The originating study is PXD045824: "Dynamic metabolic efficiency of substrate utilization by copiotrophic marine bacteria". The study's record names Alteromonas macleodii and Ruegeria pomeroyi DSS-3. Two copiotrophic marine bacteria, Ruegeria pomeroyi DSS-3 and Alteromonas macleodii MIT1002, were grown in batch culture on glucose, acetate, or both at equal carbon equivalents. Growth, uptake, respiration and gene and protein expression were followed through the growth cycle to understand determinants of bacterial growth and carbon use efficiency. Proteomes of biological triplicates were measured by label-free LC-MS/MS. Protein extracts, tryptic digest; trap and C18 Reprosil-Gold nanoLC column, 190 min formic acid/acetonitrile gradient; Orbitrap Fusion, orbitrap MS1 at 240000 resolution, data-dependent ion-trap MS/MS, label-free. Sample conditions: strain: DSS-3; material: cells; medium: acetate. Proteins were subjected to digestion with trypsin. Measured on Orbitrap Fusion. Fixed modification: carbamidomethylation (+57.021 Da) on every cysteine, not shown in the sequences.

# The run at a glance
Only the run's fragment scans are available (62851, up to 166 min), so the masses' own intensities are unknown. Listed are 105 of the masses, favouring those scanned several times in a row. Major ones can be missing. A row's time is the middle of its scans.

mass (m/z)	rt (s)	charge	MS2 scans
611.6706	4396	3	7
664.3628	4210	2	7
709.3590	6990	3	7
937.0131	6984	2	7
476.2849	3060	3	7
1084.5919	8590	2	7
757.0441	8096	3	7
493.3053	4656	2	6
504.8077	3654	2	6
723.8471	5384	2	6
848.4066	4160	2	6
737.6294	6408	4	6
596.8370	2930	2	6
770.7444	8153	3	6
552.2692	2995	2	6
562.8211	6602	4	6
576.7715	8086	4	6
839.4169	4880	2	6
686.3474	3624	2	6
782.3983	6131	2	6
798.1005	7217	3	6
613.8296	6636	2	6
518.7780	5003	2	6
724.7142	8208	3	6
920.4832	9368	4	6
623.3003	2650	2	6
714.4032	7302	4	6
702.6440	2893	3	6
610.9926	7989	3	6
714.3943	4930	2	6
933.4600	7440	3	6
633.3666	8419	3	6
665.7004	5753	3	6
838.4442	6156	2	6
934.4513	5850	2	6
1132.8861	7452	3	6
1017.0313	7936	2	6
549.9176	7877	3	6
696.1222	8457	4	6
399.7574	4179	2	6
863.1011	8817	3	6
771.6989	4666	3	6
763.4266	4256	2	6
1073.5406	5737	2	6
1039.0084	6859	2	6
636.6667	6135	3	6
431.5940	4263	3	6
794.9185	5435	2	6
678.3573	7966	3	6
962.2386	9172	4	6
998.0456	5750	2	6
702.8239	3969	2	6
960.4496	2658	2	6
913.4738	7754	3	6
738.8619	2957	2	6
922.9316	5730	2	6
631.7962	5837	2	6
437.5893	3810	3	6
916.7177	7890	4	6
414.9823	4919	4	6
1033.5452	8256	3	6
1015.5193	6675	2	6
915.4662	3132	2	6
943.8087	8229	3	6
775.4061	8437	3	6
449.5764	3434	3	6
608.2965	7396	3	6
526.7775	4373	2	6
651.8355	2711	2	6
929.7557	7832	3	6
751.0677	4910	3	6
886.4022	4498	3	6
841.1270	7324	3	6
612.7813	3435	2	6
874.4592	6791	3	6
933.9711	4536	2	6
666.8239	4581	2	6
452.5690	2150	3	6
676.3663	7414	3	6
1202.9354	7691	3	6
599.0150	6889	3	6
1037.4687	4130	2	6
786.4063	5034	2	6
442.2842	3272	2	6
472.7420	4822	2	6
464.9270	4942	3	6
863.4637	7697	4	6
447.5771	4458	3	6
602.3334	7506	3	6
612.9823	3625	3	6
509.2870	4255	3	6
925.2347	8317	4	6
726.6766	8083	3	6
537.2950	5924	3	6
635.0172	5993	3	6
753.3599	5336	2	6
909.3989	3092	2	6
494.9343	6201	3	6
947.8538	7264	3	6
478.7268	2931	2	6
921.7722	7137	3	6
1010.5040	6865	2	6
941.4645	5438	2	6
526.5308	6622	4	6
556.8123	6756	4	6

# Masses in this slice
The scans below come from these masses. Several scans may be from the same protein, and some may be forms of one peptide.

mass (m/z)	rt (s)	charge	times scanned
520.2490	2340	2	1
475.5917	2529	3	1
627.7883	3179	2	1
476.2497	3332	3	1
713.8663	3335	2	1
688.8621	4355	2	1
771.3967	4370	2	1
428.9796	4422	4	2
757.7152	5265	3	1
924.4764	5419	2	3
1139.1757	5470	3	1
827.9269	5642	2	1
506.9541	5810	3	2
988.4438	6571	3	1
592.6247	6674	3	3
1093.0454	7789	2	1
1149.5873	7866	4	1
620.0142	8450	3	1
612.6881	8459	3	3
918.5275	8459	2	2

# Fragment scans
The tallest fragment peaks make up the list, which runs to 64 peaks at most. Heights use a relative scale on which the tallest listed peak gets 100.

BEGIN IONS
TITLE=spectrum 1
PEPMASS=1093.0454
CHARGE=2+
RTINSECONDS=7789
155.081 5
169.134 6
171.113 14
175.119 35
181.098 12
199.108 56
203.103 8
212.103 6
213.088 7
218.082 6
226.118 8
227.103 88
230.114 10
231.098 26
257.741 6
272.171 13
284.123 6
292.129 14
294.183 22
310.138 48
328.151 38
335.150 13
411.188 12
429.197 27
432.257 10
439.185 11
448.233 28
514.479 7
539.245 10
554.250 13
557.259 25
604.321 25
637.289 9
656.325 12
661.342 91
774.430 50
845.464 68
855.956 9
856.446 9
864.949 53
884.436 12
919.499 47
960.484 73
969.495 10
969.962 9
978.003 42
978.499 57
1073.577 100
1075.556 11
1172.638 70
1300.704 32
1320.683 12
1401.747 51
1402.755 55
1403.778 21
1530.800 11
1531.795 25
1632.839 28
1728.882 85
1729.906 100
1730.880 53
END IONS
Sequences that fit: {"ETPEPTETQVLDALGGVLCR": 0.99}
From: Xanthine dehydrogenase family protein, small/large subunits (SPO0830, Q5LV72)
What each peak is:
- 1073.577: y10
- 661.342: y6
- 227.103: internal-PE
- 1728.882: y16
- 960.484: y9
- 1172.638: y11
- 845.464: y8
- 978.499: y18++ 13C
- 199.108: internal-TP
- 1402.755: y13 13C
- 864.949: y16++
- 1401.747: y13
- 774.430: y7
- 310.138: b3-H2O
- 978.003: y18++
- 328.151: b3
- 175.119: y1
- 1300.704: y12
- 448.233: y3
- 429.197: internal-PTET
- 231.098: b2
- 557.259: internal-PTETQ
- 604.321: y5
- 171.113: internal-LG
- 335.150: y2
- 554.250: b5
- 656.325: internal-PTETQV
- 181.098: internal-TP-H2O
- 1530.800: y14
- 439.185: b4-H2O
- 969.495: y18-NH3++
- 230.114: internal-TQ
- 855.956: y16-H2O++
- 856.446: y16-NH3++
- 637.289: b6-H2O
- 203.103: a2
- 213.088: b2-H2O
- 212.103: internal-TQ-H2O

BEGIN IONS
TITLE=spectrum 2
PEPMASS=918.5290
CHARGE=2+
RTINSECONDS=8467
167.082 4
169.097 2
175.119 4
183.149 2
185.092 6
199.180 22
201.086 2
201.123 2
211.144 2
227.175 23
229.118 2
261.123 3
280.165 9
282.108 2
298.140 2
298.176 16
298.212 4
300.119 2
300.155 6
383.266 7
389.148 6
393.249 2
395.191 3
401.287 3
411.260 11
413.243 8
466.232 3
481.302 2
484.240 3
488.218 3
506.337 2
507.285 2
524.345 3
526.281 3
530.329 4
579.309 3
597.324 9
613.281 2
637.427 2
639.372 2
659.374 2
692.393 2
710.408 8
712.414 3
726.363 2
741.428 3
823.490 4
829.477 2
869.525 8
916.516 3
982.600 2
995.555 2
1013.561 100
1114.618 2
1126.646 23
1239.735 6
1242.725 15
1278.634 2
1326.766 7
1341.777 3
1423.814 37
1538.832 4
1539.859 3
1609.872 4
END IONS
Sequences that fit: {"LLADPSLLPSAVEEILR": 0.99}
From: Cytochrome P450 family protein (SPO1622, Q5LSZ2)
What each peak is:
- 1013.561: y9
- 1423.814: y13
- 227.175: b2
- 1126.646: y10
- 199.180: a2
- 298.176: internal-PSL
- 411.260: internal-PSLL
- 280.165: internal-PSL-H2O
- 597.324: b6
- 710.408: b7
- 413.243: b4
- 1326.766: y12
- 1239.735: y11
- 300.155: internal-LAD
- 185.092: internal-PS
- 823.490: b8
- 175.119: y1
- 1538.832: y14
- 1609.872: y15
- 298.212: b3
- 167.082: internal-PS-H2O
- 530.329: y4
- 401.287: y3
- 484.240: internal-PSAVE
- 916.516: y8
- 712.414: y13++
- 579.309: b6-H2O
- 507.285: y9++
- 282.108: internal-DPS-H2O
- 300.119: internal-DPS
- 829.477: y7
- 995.555: y9-H2O
- 229.118: internal-VE
- 201.123: internal-SL
- 211.144: internal-LP
- 613.281: internal-PSAVEE
- 659.374: y5
- 183.149: internal-LP-CO
- 692.393: b7-H2O

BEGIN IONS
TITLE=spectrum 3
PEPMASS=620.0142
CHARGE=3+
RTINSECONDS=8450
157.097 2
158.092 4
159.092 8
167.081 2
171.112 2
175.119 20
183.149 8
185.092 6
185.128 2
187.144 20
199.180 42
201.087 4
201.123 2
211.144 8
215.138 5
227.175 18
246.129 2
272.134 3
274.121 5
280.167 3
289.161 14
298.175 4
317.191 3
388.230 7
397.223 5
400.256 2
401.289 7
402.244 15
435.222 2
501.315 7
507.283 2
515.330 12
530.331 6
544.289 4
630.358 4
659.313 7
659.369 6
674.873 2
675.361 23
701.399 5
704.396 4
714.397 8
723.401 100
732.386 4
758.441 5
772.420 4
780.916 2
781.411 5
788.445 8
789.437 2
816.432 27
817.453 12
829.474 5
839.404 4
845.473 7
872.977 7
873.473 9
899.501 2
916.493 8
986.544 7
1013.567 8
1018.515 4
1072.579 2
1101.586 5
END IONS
Compared with scan 2, this peptide measures about 21.98 Da heavier. Recurring here: that scan's b2, y1, y3, y4, y5, y7, y9 and y9++. Shifted by that mass: scan 2's b4 to 435.222, b7 to 732.386, b8 to 845.473.
Sequences that fit: {"LLADPSLLPSAVEEILR, carrying a sodium ion in place of a proton (+21.982 Da) at an undetermined site": 0.90}
From: Cytochrome P450 family protein (SPO1622, Q5LSZ2)
What each peak is:
- 199.180: a2
- 816.432: y15++
- 175.119: y1
- 227.175: b2
- 873.473: y16++ 13C
- 916.493: y8
- 1013.567: y9
- 872.977: y16++
- 401.289: y3
- 845.473: b8
- 530.331: y4
- 659.369: y5
- 758.441: y6
- 829.474: y7
- 298.175: internal-PSL
- 732.386: b7
- 158.092: y1-NH3
- 704.396: a7
- 280.167: internal-PSL-H2O
- 435.222: b4
- 780.916: y14++
- 507.283: y9++

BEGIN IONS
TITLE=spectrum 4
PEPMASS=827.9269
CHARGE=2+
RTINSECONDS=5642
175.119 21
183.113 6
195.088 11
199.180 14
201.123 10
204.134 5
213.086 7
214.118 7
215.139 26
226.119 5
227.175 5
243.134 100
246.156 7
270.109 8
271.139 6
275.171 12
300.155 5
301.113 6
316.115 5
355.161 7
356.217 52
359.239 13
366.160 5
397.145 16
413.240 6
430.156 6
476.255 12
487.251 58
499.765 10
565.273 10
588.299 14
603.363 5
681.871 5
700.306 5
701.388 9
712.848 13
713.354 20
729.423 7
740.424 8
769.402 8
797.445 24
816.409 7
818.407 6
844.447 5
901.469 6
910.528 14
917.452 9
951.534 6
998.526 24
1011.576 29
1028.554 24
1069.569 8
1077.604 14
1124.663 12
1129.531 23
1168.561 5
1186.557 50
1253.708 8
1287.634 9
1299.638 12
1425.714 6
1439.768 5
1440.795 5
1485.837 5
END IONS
Sequences that fit: {"IELIGPDTDLTPDAGK": 0.99}
From: Xanthine dehydrogenase family protein, small/large subunits (SPO0830, Q5LV72)
What each peak is:
- 243.134: b2
- 487.251: y5
- 356.217: b3
- 1186.557: y12
- 215.139: a2
- 1129.531: y11
- 588.299: y6
- 199.180: internal-LI-CO
- 1299.638: y13
- 275.171: y3
- 565.273: y11++
- 701.388: y7
- 917.452: y9
- 270.109: internal-GPD
- 816.409: y8
- 213.086: internal-PD
- 413.240: internal-ELIG
- 204.134: y2
- 227.175: internal-LI

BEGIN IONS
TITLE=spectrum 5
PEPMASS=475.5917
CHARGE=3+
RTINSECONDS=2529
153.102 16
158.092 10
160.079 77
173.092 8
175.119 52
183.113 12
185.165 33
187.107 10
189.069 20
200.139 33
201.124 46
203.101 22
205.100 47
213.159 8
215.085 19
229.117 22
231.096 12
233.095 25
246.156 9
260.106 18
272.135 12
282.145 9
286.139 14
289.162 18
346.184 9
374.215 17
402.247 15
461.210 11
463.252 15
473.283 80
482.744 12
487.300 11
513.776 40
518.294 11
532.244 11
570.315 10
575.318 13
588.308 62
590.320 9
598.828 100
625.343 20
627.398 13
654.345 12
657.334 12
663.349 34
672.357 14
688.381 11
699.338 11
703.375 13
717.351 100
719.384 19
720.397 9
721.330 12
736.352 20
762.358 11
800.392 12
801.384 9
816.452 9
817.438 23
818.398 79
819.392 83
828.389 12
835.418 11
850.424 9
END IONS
Sequences that fit: {"VEGLTSGRPGQPAR": 0.98}
From: Pyruvate dehydrogenase E1 component (SPOA0319, Q5LKR2)
What each peak is:
- 598.828: y12++
- 175.119: y1
- 201.124: a2
- 513.776: y10++
- 663.349: y13++
- 229.117: b2
- 625.343: y6
- 463.252: y9++
- 286.139: b3
- 654.345: y13-H2O++
- 570.315: y11++
- 158.092: y1-NH3
- 246.156: y2

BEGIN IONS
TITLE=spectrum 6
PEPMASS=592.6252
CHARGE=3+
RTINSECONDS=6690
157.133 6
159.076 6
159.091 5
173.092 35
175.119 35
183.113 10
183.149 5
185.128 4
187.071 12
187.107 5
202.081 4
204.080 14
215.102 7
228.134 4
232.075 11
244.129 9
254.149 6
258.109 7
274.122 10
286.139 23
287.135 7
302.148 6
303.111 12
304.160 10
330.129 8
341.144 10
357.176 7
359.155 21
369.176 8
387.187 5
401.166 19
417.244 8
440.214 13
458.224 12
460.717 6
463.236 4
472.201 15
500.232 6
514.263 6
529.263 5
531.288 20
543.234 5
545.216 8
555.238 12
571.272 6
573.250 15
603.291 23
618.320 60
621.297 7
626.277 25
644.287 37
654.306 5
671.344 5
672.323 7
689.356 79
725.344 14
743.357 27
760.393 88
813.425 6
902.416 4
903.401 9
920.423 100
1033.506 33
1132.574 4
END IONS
Sequences that fit: {"TAADVDAVICAASNLER": 0.99}
From: 3-oxoacyl-[acyl-carrier-protein] synthase III (fabH-1, Q5LUY4)
What each peak is:
- 920.423: y8
- 760.393: y7
- 689.356: y6
- 618.320: y5
- 644.287: b7
- 173.092: b2
- 175.119: y1
- 1033.506: y9
- 743.357: b8
- 626.277: b7-H2O
- 286.139: internal-ADV
- 359.155: b4
- 531.288: y4
- 401.166: internal-ADVD
- 573.250: b6
- 204.080: internal-CA-CO
- 725.344: b8-H2O
- 440.214: b5-H2O
- 458.224: b5
- 555.238: b6-H2O
- 303.111: internal-CAA
- 187.071: internal-AD
- 232.075: internal-CA
- 274.122: internal-IC
- 304.160: y2
- 341.144: b4-H2O
- 244.129: b3
- 903.401: y8-NH3
- 330.129: internal-DVD
- 417.244: y3
- 215.102: internal-DV
- 258.109: internal-AAD
- 357.176: internal-NLE
- 287.135: y2-NH3
- 672.323: y6-NH3
- 460.717: y8++
- 159.076: internal-AS
- 514.263: y4-NH3
- 187.107: internal-DV-CO
- 671.344: y6-H2O
- 228.134: internal-NL
- 902.416: y8-H2O
- 202.081: internal-SN
- 1132.574: y10

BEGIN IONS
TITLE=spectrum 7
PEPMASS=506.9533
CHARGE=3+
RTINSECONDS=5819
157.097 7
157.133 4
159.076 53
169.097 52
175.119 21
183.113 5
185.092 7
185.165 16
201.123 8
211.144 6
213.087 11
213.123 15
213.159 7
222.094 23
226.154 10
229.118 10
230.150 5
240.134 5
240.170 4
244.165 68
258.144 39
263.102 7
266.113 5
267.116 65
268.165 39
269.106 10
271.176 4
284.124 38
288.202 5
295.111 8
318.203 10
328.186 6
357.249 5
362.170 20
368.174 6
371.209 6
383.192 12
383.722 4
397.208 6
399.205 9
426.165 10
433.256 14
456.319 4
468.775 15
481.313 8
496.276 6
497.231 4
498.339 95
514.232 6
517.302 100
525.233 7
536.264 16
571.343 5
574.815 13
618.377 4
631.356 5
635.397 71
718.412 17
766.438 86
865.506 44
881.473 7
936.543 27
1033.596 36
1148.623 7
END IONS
Sequences that fit: {"TGVLDPAVMHPLLR": 0.99}
From: 3-oxoacyl-[acyl-carrier-protein] synthase III (fabH-1, Q5LUY4)
What each peak is:
- 517.302: y9++
- 498.339: y4
- 766.438: y6
- 635.397: y5
- 159.076: b2
- 169.097: internal-PA
- 865.506: y7
- 268.165: internal-PAV
- 258.144: b3
- 284.124: internal-DPA
- 1033.596: y9
- 936.543: y8
- 175.119: y1
- 185.165: internal-VL-CO
- 536.264: internal-PAVMH
- 468.775: y8++
- 433.256: y7++
- 574.815: y10++
- 383.192: internal-DPAV
- 213.087: internal-DP
- 318.203: y5++
- 269.106: internal-MH
- 229.118: internal-LD
- 399.205: internal-PAVM
- 481.313: y4-NH3
- 201.123: internal-LD-CO
- 185.092: internal-DP-CO
- 213.159: internal-VL
- 157.097: internal-GV
- 1148.623: y10
- 328.186: internal-VLD
- 211.144: internal-PL
- 368.174: internal-VMH
- 397.208: internal-LDPA
- 631.356: y11++
- 288.202: y2
- 230.150: a3
- 240.134: b3-H2O
- 383.722: y6++
- 271.176: y2-NH3
- 618.377: y5-NH3

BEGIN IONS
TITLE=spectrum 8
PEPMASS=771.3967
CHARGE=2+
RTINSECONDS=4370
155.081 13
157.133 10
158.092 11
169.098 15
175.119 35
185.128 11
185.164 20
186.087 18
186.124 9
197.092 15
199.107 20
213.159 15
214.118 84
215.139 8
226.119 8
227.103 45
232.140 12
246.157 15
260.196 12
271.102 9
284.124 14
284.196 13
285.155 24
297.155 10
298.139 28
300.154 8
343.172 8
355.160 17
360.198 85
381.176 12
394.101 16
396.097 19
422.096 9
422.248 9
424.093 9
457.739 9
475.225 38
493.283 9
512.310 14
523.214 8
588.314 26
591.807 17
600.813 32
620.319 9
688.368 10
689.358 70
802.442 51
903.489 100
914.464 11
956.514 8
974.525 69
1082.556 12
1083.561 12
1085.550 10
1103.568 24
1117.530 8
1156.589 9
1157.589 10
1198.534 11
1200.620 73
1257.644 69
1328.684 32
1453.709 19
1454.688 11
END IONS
Sequences that fit: {"VNAGPEATLTLDQGR": 0.99}
From: Xanthine dehydrogenase family protein, small/large subunits (SPO0830, Q5LV72)
What each peak is:
- 903.489: y8
- 360.198: y3
- 214.118: b2
- 1200.620: y11
- 689.358: y6
- 974.525: y9
- 1257.644: y12
- 802.442: y7
- 227.103: internal-PE
- 475.225: y4
- 175.119: y1
- 600.813: y11++
- 1328.684: y13
- 298.139: internal-PEA
- 588.314: y5
- 1103.568: y10
- 285.155: b3
- 199.107: internal-PE-CO
- 186.087: internal-NA
- 355.160: internal-AGPE
- 591.807: y11-H2O++
- 197.092: b2-NH3
- 284.124: internal-GPE
- 155.081: internal-GP
- 232.140: y2
- 158.092: y1-NH3
- 1085.550: y10-H2O
- 620.319: y12-H2O++
- 186.124: a2
- 226.119: internal-AGP
- 215.139: internal-TL
- 956.514: y9-H2O
- 343.172: y3-NH3

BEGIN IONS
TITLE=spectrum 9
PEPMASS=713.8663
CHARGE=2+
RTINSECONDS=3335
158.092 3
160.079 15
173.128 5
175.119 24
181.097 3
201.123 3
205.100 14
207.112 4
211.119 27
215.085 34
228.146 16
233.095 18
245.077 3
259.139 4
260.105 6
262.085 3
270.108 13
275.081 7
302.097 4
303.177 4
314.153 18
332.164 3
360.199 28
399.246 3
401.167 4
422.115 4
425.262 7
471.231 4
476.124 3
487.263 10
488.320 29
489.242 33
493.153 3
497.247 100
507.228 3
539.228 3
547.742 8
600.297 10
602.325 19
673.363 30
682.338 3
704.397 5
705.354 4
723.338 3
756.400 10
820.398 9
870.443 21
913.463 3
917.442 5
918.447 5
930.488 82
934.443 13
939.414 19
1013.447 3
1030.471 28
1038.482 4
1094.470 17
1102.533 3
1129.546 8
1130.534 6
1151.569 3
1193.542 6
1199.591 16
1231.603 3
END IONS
Sequences that fit: {"ARPGDPETDVLTR": 0.99}
From: Cytochrome P450 family protein (SPO1622, Q5LSZ2)
What each peak is:
- 497.247: b5
- 930.488: y8
- 488.320: y4
- 211.119: b2-NH3
- 175.119: y1
- 939.414: b9
- 1199.591: y11
- 228.146: b2
- 270.108: internal-PGD
- 600.297: y11++
- 704.397: y6
- 259.139: y2-NH3
- 1038.482: b10
- 705.354: prec-NH3++
- 723.338: b7
- 158.092: y1-NH3
- 913.463: y8-NH3
- 1151.569: b11
- 1102.533: y10

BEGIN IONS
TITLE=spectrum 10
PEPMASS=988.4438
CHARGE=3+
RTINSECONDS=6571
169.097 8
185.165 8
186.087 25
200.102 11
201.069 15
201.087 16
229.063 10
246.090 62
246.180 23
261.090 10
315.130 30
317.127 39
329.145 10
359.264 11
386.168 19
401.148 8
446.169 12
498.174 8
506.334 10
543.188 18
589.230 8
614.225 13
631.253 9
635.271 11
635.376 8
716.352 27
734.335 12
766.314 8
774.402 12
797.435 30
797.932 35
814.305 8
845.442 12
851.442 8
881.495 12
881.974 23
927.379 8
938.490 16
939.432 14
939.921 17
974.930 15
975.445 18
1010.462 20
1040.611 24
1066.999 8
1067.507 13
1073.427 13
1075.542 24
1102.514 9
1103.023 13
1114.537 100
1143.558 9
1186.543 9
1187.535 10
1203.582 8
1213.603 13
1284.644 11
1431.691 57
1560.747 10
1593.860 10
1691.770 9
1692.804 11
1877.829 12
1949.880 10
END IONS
Sequences that fit: {"MNAENAEAIAAGEMEPMQHSSEEFIVK": 0.99}
From: 3-oxoacyl-[acyl-carrier-protein] synthase III (fabH-1, Q5LUY4)
What each peak is:
- 246.090: b2
- 1431.691: y12
- 317.127: b3
- 315.130: internal-NAE
- 716.352: y12++
- 186.087: internal-NA
- 1075.542: y9
- 246.180: y2
- 1010.462: y18++
- 386.168: internal-AENA
- 543.188: b5-NH3
- 201.087: internal-AE
- 938.490: y8
- 974.930: y17++
- 939.432: y16++
- 614.225: b6-NH3
- 1103.023: y20++ 13C
- 1067.507: y19++ 13C
- 446.169: b4
- 1877.829: y16
- 200.102: internal-AAG
- 359.264: y3
- 1560.747: y13
- 329.145: internal-AAGE
- 229.063: b2-NH3
- 261.090: internal-EM
- 506.334: y4
- 631.253: b6
- 1691.770: y14
- 1102.514: y20++
- 927.379: b9-NH3
- 851.442: y7
- 1066.999: y19++
- 814.305: b8-NH3
- 1203.582: y10
- 635.376: y5

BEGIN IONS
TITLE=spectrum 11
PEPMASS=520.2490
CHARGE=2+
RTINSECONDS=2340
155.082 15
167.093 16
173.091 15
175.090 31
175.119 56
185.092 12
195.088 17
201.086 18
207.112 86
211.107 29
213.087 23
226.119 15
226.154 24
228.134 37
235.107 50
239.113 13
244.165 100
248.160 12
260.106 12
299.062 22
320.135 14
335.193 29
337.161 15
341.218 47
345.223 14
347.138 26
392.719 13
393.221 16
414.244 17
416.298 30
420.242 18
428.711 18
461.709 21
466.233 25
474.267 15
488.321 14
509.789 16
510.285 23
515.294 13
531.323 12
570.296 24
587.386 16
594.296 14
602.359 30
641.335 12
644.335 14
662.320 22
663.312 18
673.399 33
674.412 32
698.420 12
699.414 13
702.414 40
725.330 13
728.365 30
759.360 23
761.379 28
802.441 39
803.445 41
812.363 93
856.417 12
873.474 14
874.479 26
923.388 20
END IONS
Sequences that fit: {"VQSMQMSTK": 0.99}
From: Xanthine dehydrogenase family protein, small/large subunits (SPO0830, Q5LV72)
What each peak is:
- 812.363: y7
- 228.134: b2
- 211.107: b2-NH3
- 335.193: y3
- 466.233: y4
- 461.709: y8-H2O++
- 923.388: y8-NH3
- 594.296: y5
- 725.330: y6
- 248.160: y2
Apparently also in the isolation window: YAEAADKLR (2+), giving y1 175.119, b2 235.107, y3 416.298, y4 531.323, y5 602.359, y6 673.399, y7 802.441, y8 873.474

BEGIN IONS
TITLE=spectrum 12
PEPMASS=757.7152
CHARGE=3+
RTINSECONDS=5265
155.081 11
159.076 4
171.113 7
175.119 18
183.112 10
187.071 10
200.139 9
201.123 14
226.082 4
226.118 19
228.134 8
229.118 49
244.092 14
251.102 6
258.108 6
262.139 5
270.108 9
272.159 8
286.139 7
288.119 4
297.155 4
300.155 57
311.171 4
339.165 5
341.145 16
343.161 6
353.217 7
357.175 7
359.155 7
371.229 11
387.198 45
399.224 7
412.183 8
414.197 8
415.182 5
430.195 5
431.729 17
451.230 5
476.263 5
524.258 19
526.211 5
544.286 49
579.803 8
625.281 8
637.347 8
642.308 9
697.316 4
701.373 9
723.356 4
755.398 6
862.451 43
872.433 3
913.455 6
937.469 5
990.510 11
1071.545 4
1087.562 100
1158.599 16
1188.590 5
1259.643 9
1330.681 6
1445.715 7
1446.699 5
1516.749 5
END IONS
Sequences that fit: {"LDAVENIADATAPGAPQLHPDR": 0.99}
From: Xanthine dehydrogenase family protein, small/large subunits (SPO0830, Q5LV72)
What each peak is:
- 1087.562: y10
- 300.155: b3
- 229.118: b2
- 544.286: y10++
- 387.198: y3
- 862.451: y7
- 226.118: internal-PQ
- 524.258: y4
- 175.119: y1
- 431.729: y7++
- 1158.599: y11
- 201.123: a2
- 244.092: internal-EN
- 155.081: internal-PG
- 371.229: a4
- 990.510: y9
- 187.071: internal-DA
- 642.308: b6
- 1259.643: y12
- 270.108: internal-DAT-H2O
- 200.139: internal-NI-CO
- 228.134: internal-NI
- 579.803: y11++
- 625.281: b6-NH3
- 272.159: a3
- 637.347: y5
- 414.197: internal-AVEN
- 286.139: internal-DAV
- 1445.715: y14
- 399.224: b4
- 359.155: internal-ADAT
- 171.113: internal-AV
- 357.175: internal-ENI
- 755.398: b7
- 343.161: internal-VEN
- 258.108: internal-ADA
- 1330.681: y13
- 415.182: internal-DAVE
- 1516.749: y15
- 339.165: internal-ENI-H2O
- 476.263: internal-PQLH
- 451.230: internal-PGAPQ
- 288.119: internal-DAT
- 226.082: internal-EN-H2O
- 723.356: y14++
- 297.155: internal-APQ
- 159.076: internal-DA-CO
- 872.433: y17++

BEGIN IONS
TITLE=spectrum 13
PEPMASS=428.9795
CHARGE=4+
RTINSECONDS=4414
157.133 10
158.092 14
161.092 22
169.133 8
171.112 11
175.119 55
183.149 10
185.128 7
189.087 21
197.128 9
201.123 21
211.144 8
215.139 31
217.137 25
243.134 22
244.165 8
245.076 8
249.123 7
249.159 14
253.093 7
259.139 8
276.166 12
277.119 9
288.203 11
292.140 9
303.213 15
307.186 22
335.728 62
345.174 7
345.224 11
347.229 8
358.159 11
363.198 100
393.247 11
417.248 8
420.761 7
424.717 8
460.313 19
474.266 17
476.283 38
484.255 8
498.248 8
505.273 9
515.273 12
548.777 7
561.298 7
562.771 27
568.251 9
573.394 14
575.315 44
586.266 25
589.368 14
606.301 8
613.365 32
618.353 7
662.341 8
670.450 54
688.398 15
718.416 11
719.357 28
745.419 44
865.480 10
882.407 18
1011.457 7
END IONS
Sequences that fit: {"IEDAKGPHFEILSTR": 0.99}
From: 3-oxoacyl-[acyl-carrier-protein] synthase III (fabH-1, Q5LUY4)
What each peak is:
- 363.198: y3
- 175.119: y1
- 476.283: y4
- 215.139: a2
- 562.771: b10++
- 243.134: b2
- 589.368: y5
- 158.092: y1-NH3
- 276.166: y2
- 358.159: b3
- 865.480: y7
- 292.140: internal-GPH
- 498.248: b9++
- 424.717: b8++
- 259.139: y2-NH3

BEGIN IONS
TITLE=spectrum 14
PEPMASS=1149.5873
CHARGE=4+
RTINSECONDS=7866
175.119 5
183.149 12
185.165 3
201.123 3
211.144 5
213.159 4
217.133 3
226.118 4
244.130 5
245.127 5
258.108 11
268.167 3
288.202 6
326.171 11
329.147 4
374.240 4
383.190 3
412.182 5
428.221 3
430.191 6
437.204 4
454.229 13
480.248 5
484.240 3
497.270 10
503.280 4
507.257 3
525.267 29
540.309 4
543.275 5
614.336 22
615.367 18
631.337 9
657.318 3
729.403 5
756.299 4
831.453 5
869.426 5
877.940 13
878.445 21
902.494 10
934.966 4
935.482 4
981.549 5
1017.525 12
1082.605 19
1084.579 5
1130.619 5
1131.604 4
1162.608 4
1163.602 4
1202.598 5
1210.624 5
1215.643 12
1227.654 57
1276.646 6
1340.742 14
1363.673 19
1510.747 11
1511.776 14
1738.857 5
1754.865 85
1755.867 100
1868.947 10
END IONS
Sequences that fit: no peptide assigned

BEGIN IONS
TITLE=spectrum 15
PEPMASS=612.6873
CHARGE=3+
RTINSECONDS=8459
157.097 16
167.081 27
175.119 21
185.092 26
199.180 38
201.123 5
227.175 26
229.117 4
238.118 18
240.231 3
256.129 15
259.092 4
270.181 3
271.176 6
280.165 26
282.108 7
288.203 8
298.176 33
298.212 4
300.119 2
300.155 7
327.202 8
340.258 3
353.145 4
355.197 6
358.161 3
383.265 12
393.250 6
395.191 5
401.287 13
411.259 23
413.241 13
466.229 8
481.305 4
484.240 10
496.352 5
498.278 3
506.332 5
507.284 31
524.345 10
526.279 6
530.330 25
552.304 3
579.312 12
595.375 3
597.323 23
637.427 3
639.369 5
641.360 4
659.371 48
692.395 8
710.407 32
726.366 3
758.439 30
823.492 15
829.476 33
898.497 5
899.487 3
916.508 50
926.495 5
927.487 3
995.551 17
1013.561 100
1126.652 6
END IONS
Same neutral mass as scan 2, at another charge and at about the same time. Shared peaks include scan 2's y3, y4, y5, y7, y8, y9, y9++ and y10.
Sequences that fit: {"LLADPSLLPSAVEEILR": 0.99}
From: Cytochrome P450 family protein (SPO1622, Q5LSZ2)
What each peak is:
- 1013.561: y9
- 916.508: y8
- 659.371: y5
- 199.180: a2
- 829.476: y7
- 298.176: internal-PSL
- 710.407: b7
- 507.284: y9++
- 758.439: y6
- 167.081: internal-PS-H2O
- 227.175: b2
- 280.165: internal-PSL-H2O
- 185.092: internal-PS
- 530.330: y4
- 597.323: b6
- 411.259: internal-PSLL
- 175.119: y1
- 238.118: internal-PSA-H2O
- 995.551: y9-H2O
- 157.097: internal-PS-CO
- 256.129: internal-PSA
- 823.492: b8
- 401.287: y3
- 413.241: b4
- 579.312: b6-H2O
- 484.240: internal-PSAVE
- 288.203: y2
- 692.395: b7-H2O
- 300.155: internal-LAD
- 282.108: internal-DPS-H2O
- 355.197: internal-PSAV
- 271.176: y2-NH3
- 1126.652: y10
- 201.123: internal-SL
- 898.497: y8-H2O
- 641.360: y5-H2O
- 298.212: b3
- 229.117: internal-VE
- 259.092: internal-EE
- 498.278: y9-H2O++
- 358.161: internal-VEE
- 899.487: y8-NH3
- 300.119: internal-DPS

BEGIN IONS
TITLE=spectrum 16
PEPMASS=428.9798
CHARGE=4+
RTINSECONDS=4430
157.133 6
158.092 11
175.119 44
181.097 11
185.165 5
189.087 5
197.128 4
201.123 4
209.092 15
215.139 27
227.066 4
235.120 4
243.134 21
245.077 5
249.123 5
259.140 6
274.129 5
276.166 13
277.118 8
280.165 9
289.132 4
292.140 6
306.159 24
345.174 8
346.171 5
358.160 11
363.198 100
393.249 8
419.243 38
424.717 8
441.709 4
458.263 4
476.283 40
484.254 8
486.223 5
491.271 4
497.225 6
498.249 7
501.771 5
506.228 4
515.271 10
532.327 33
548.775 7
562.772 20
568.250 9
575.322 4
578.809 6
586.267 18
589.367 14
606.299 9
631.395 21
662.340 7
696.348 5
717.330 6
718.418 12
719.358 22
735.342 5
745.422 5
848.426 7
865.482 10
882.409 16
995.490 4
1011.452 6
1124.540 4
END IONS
The same precursor as scan 13 and at about the same time. The peaks in common include scan 13's b9++, b10++, y1, y2, y3, y4, y5 and y7.
Sequences that fit: {"IEDAKGPHFEILSTR": 0.99}
From: 3-oxoacyl-[acyl-carrier-protein] synthase III (fabH-1, Q5LUY4)
What each peak is:
- 363.198: y3
- 175.119: y1
- 476.283: y4
- 215.139: a2
- 243.134: b2
- 562.772: b10++
- 589.367: y5
- 276.166: y2
- 158.092: y1-NH3
- 358.160: b3
- 865.482: y7
- 277.118: internal-FE
- 424.717: b8++
- 498.249: b9++
- 848.426: b8
- 578.809: y10++
- 259.140: y2-NH3
- 292.140: internal-GPH
- 346.171: y3-NH3
- 501.771: y8++
- 189.087: internal-ST
- 245.077: internal-ED
- 249.123: internal-FE-CO
- 201.123: internal-LS
- 227.066: internal-ED-H2O
- 1124.540: b10
- 995.490: b9
- 235.120: internal-PH

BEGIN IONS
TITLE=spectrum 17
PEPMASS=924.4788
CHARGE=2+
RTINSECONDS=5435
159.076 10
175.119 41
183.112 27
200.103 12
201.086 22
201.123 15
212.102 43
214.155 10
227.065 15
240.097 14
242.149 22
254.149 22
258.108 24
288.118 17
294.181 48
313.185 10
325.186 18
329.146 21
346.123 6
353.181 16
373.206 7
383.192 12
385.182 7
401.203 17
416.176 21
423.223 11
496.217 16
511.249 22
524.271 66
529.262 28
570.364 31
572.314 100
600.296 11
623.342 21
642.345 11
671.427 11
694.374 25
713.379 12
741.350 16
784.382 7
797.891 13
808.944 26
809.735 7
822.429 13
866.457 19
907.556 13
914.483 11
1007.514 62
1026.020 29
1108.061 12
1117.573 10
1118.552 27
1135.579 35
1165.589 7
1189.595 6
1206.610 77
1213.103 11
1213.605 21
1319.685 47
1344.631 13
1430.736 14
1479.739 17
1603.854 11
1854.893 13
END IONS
Sequences that fit: {"LSAEQLAQGQQAVTEFK": 0.99}
From: Cytochrome P450 family protein (SPO1622, Q5LSZ2)
What each peak is:
- 1206.610: y11
- 524.271: y4
- 1007.514: y9
- 294.181: y2
- 1319.685: y12
- 1135.579: y10
- 529.262: b5
- 1118.552: y10-NH3
- 183.112: b2-H2O
- 694.374: y6
- 258.108: internal-EQ
- 511.249: b5-H2O
- 254.149: b3-H2O
- 242.149: internal-QL
- 201.086: internal-AE
- 329.146: internal-AEQ
- 623.342: y5
- 416.176: internal-SAEQ
- 401.203: b4
- 288.118: internal-SAE
- 201.123: b2
- 1430.736: y13-NH3
- 240.097: internal-EQ-H2O
- 822.429: y7
- 383.192: b4-H2O
- 713.379: b7
- 200.103: internal-AQ
- 423.223: y3
- 642.345: b6
- 313.185: internal-QLA
- 214.155: internal-QL-CO
- 159.076: internal-SA
- 385.182: internal-AQGQ
- 373.206: a4

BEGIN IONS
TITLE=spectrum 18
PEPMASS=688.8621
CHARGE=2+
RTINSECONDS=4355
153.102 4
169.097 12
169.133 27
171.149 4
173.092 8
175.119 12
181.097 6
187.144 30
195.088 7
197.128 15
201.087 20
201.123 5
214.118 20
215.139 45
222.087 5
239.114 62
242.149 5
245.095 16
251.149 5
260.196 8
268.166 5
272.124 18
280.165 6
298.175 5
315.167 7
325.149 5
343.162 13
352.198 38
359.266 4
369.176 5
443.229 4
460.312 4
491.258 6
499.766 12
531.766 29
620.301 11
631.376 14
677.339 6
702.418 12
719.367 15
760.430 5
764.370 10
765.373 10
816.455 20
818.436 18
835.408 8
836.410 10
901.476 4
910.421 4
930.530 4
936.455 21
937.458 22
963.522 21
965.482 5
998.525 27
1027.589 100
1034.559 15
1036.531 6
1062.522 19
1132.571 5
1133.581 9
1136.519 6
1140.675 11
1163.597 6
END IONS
Sequences that fit: {"AAAEAFNAGNTVLK": 0.99}
From: Xanthine dehydrogenase family protein, small/large subunits (SPO0830, Q5LV72)
What each peak is:
- 963.522: y9
- 214.118: b3
- 816.455: y8
- 1034.559: y10
- 631.376: y6
- 343.162: b4
- 702.418: y7
- 260.196: y2
- 315.167: a4
- 1163.597: y11
- 325.149: b4-H2O
- 460.312: y4
- 359.266: y3
Apparently also in the isolation window: AGLPVTASGMTVNR (2+), giving y1 175.119, b3 242.149, y6 677.339, y7 764.370, y8 835.408, y9 936.455, y11 1132.571

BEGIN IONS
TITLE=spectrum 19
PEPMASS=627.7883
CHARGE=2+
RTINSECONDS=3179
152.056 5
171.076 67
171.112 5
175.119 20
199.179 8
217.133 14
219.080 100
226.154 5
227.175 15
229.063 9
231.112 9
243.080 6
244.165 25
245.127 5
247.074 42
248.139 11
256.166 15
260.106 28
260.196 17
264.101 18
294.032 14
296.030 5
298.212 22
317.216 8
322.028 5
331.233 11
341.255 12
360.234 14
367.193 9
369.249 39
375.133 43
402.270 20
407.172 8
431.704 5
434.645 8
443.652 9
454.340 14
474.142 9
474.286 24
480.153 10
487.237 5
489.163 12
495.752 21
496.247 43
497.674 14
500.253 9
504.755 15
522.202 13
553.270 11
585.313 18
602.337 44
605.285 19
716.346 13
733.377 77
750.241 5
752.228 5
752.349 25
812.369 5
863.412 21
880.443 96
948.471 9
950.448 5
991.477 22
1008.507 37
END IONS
Sequences that fit: {"DMQFMQNGRK": 0.99}
From: 3-oxoacyl-[acyl-carrier-protein] synthase III (fabH-1, Q5LUY4)
What each peak is:
- 219.080: a2
- 880.443: y7
- 733.377: y6
- 602.337: y5
- 375.133: b3
- 496.247: y8-NH3++
- 247.074: b2
- 1008.507: y8
- 260.106: internal-MQ
- 991.477: y8-NH3
- 863.412: y7-NH3
- 585.313: y5-NH3
- 504.755: y8++
- 360.234: y3
- 716.346: y6-NH3
- 522.202: b4
- 367.193: y6++
- 229.063: b2-H2O
- 407.172: internal-MQF

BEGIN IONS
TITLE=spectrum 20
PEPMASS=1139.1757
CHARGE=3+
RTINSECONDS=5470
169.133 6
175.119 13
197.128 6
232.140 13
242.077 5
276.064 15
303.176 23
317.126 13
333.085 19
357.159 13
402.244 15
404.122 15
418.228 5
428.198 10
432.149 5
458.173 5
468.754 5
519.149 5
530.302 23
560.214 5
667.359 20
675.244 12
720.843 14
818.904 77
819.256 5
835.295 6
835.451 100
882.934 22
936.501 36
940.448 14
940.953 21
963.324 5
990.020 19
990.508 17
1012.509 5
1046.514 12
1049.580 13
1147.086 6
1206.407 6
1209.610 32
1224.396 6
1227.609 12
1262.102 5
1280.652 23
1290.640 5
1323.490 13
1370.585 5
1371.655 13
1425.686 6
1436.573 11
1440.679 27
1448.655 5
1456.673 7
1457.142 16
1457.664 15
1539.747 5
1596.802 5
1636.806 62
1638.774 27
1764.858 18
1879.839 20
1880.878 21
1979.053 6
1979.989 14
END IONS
Sequences that fit: {"VGCDAGDCGACTVLVDGAPVCACLTPAHQVAGR isolated at M+1": 0.99}
From: Xanthine dehydrogenase family protein, small/large subunits (SPO0830, Q5LV72)
What each peak is:
- 835.451: y8
- 818.904: y15++
- 1636.806: y15
- 936.501: y9
- 1209.610: y11
- 1440.679: y13
- 530.302: y5
- 303.176: y3
- 1280.652: y12
- 882.934: y17++
- 940.953: y18++ 13C
- 667.359: y6
- 333.085: internal-GCD
- 1764.858: y17
- 404.122: internal-GCDA
- 402.244: y4
- 276.064: internal-CD
- 940.448: y18++
- 720.843: y13++
- 175.119: y1
- 232.140: y2
- 317.126: b3
- 1049.580: y10
- 357.159: internal-PVC
- 1323.490: b13
- 1046.514: y20++
- 675.244: b7
- 1436.573: b14
- 428.198: internal-APVC
- 1456.673: y28++
- 169.133: internal-PV-CO
- 1224.396: b12
- 197.128: internal-PV
- 1206.407: b12-H2O
- 1539.747: y14
- 432.149: b4
- 418.228: y8++
- 1262.102: y24++
- 1290.640: y25++
- 468.754: y9++
- 560.214: b6
- 963.324: b10

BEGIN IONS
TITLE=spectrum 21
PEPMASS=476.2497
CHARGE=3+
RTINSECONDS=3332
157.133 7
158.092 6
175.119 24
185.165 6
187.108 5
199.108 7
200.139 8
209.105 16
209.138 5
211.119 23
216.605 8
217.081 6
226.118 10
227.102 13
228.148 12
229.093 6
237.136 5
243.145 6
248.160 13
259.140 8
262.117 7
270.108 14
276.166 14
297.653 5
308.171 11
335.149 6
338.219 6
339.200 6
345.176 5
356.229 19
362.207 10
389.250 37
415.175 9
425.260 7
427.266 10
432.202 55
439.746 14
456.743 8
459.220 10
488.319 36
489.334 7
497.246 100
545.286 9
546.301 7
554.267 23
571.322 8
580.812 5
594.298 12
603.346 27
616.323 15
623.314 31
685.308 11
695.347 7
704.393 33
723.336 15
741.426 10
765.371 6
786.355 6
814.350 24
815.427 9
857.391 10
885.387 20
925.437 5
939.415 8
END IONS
Same neutral mass as scan 9, in a different charge state and at about the same time. The peaks in common include scan 9's b2, b5, b7, b9, y1, y4 and y6.
Sequences that fit: {"ARPGDPETDVLTR": 0.90}
From: Cytochrome P450 family protein (SPO1622, Q5LSZ2)
What each peak is:
- 497.246: b5
- 389.250: y3
- 488.319: y4
- 704.393: y6
- 603.346: y5
- 175.119: y1
- 211.119: b2-NH3
- 723.336: b7
- 270.108: internal-PGD
- 276.166: y2
- 227.102: internal-PE
- 228.148: b2
- 594.298: b6
- 308.171: b3-NH3
- 815.427: y7-H2O
- 939.415: b9
- 259.140: y2-NH3
- 456.743: y8-H2O++
- 695.347: a7
- 199.108: internal-PE-CO
- 217.081: internal-TD
- 158.092: y1-NH3
- 297.653: b6++
Apparently also in the isolation window: KNIASGVAHVNSTFNNTK (4+), giving b2 243.145, y2 248.160, b3 356.229, b4 427.266, b6 571.322, y5 623.314, b8 741.426, y8 925.437

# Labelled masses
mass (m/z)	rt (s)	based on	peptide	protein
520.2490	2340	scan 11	VQSMQMSTK	Xanthine dehydrogenase family protein, small/large subunits (Q5LV72)
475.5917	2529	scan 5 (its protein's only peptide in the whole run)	VEGLTSGRPGQPAR	Pyruvate dehydrogenase E1 component (Q5LKR2) (rests on one peptide)
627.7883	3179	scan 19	DMQFMQNGRK	fabH-1
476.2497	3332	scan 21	ARPGDPETDVLTR	Cytochrome P450 family protein (Q5LSZ2)
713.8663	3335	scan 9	ARPGDPETDVLTR	Cytochrome P450 family protein (Q5LSZ2)
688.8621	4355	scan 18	AAAEAFNAGNTVLK	Xanthine dehydrogenase family protein, small/large subunits (Q5LV72)
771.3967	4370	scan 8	VNAGPEATLTLDQGR	Xanthine dehydrogenase family protein, small/large subunits (Q5LV72)
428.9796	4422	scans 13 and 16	IEDAKGPHFEILSTR	fabH-1
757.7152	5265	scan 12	LDAVENIADATAPGAPQLHPDR	Xanthine dehydrogenase family protein, small/large subunits (Q5LV72)
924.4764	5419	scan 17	LSAEQLAQGQQAVTEFK	Cytochrome P450 family protein (Q5LSZ2)
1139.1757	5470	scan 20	VGCDAGDCGACTVLVDGAPVCACLTPAHQVAGR isolated at M+1	Xanthine dehydrogenase family protein, small/large subunits (Q5LV72)
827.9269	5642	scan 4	IELIGPDTDLTPDAGK	Xanthine dehydrogenase family protein, small/large subunits (Q5LV72)
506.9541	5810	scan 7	TGVLDPAVMHPLLR	fabH-1
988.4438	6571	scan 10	MNAENAEAIAAGEMEPMQHSSEEFIVK	fabH-1
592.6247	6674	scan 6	TAADVDAVICAASNLER	fabH-1
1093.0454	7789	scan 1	ETPEPTETQVLDALGGVLCR	Xanthine dehydrogenase family protein, small/large subunits (Q5LV72)
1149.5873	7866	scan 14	no label	-
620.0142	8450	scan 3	LLADPSLLPSAVEEILR, carrying a sodium ion in place of a proton (+21.982 Da) at an undetermined site	Cytochrome P450 family protein (Q5LSZ2)
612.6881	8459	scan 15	LLADPSLLPSAVEEILR	Cytochrome P450 family protein (Q5LSZ2)
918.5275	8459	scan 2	LLADPSLLPSAVEEILR	Cytochrome P450 family protein (Q5LSZ2)

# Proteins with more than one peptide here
- Scans 1, 4, 8, 11, 12, 18 and 20: 7 peptides of Xanthine dehydrogenase family protein, small/large subunits (SPO0830, Q5LV72). These scans cover residues 44-76, 122-141, 291-312, 434-442, 585-598, 663-678 and 707-721 of its 915 residues.
- Scans 2, 3, 9, 15, 17 and 21: 3 peptides of Cytochrome P450 family protein (SPO1622, Q5LSZ2). These scans cover residues 206-222, 234-246 and 298-314 of its 430 residues.
- Scans 6, 7, 10, 13, 16 and 19: 5 peptides of 3-oxoacyl-[acyl-carrier-protein] synthase III (fabH-1, Q5LUY4). These scans cover residues 34-60, 73-86, 114-130, 213-227 and 256-265 of its 375 residues.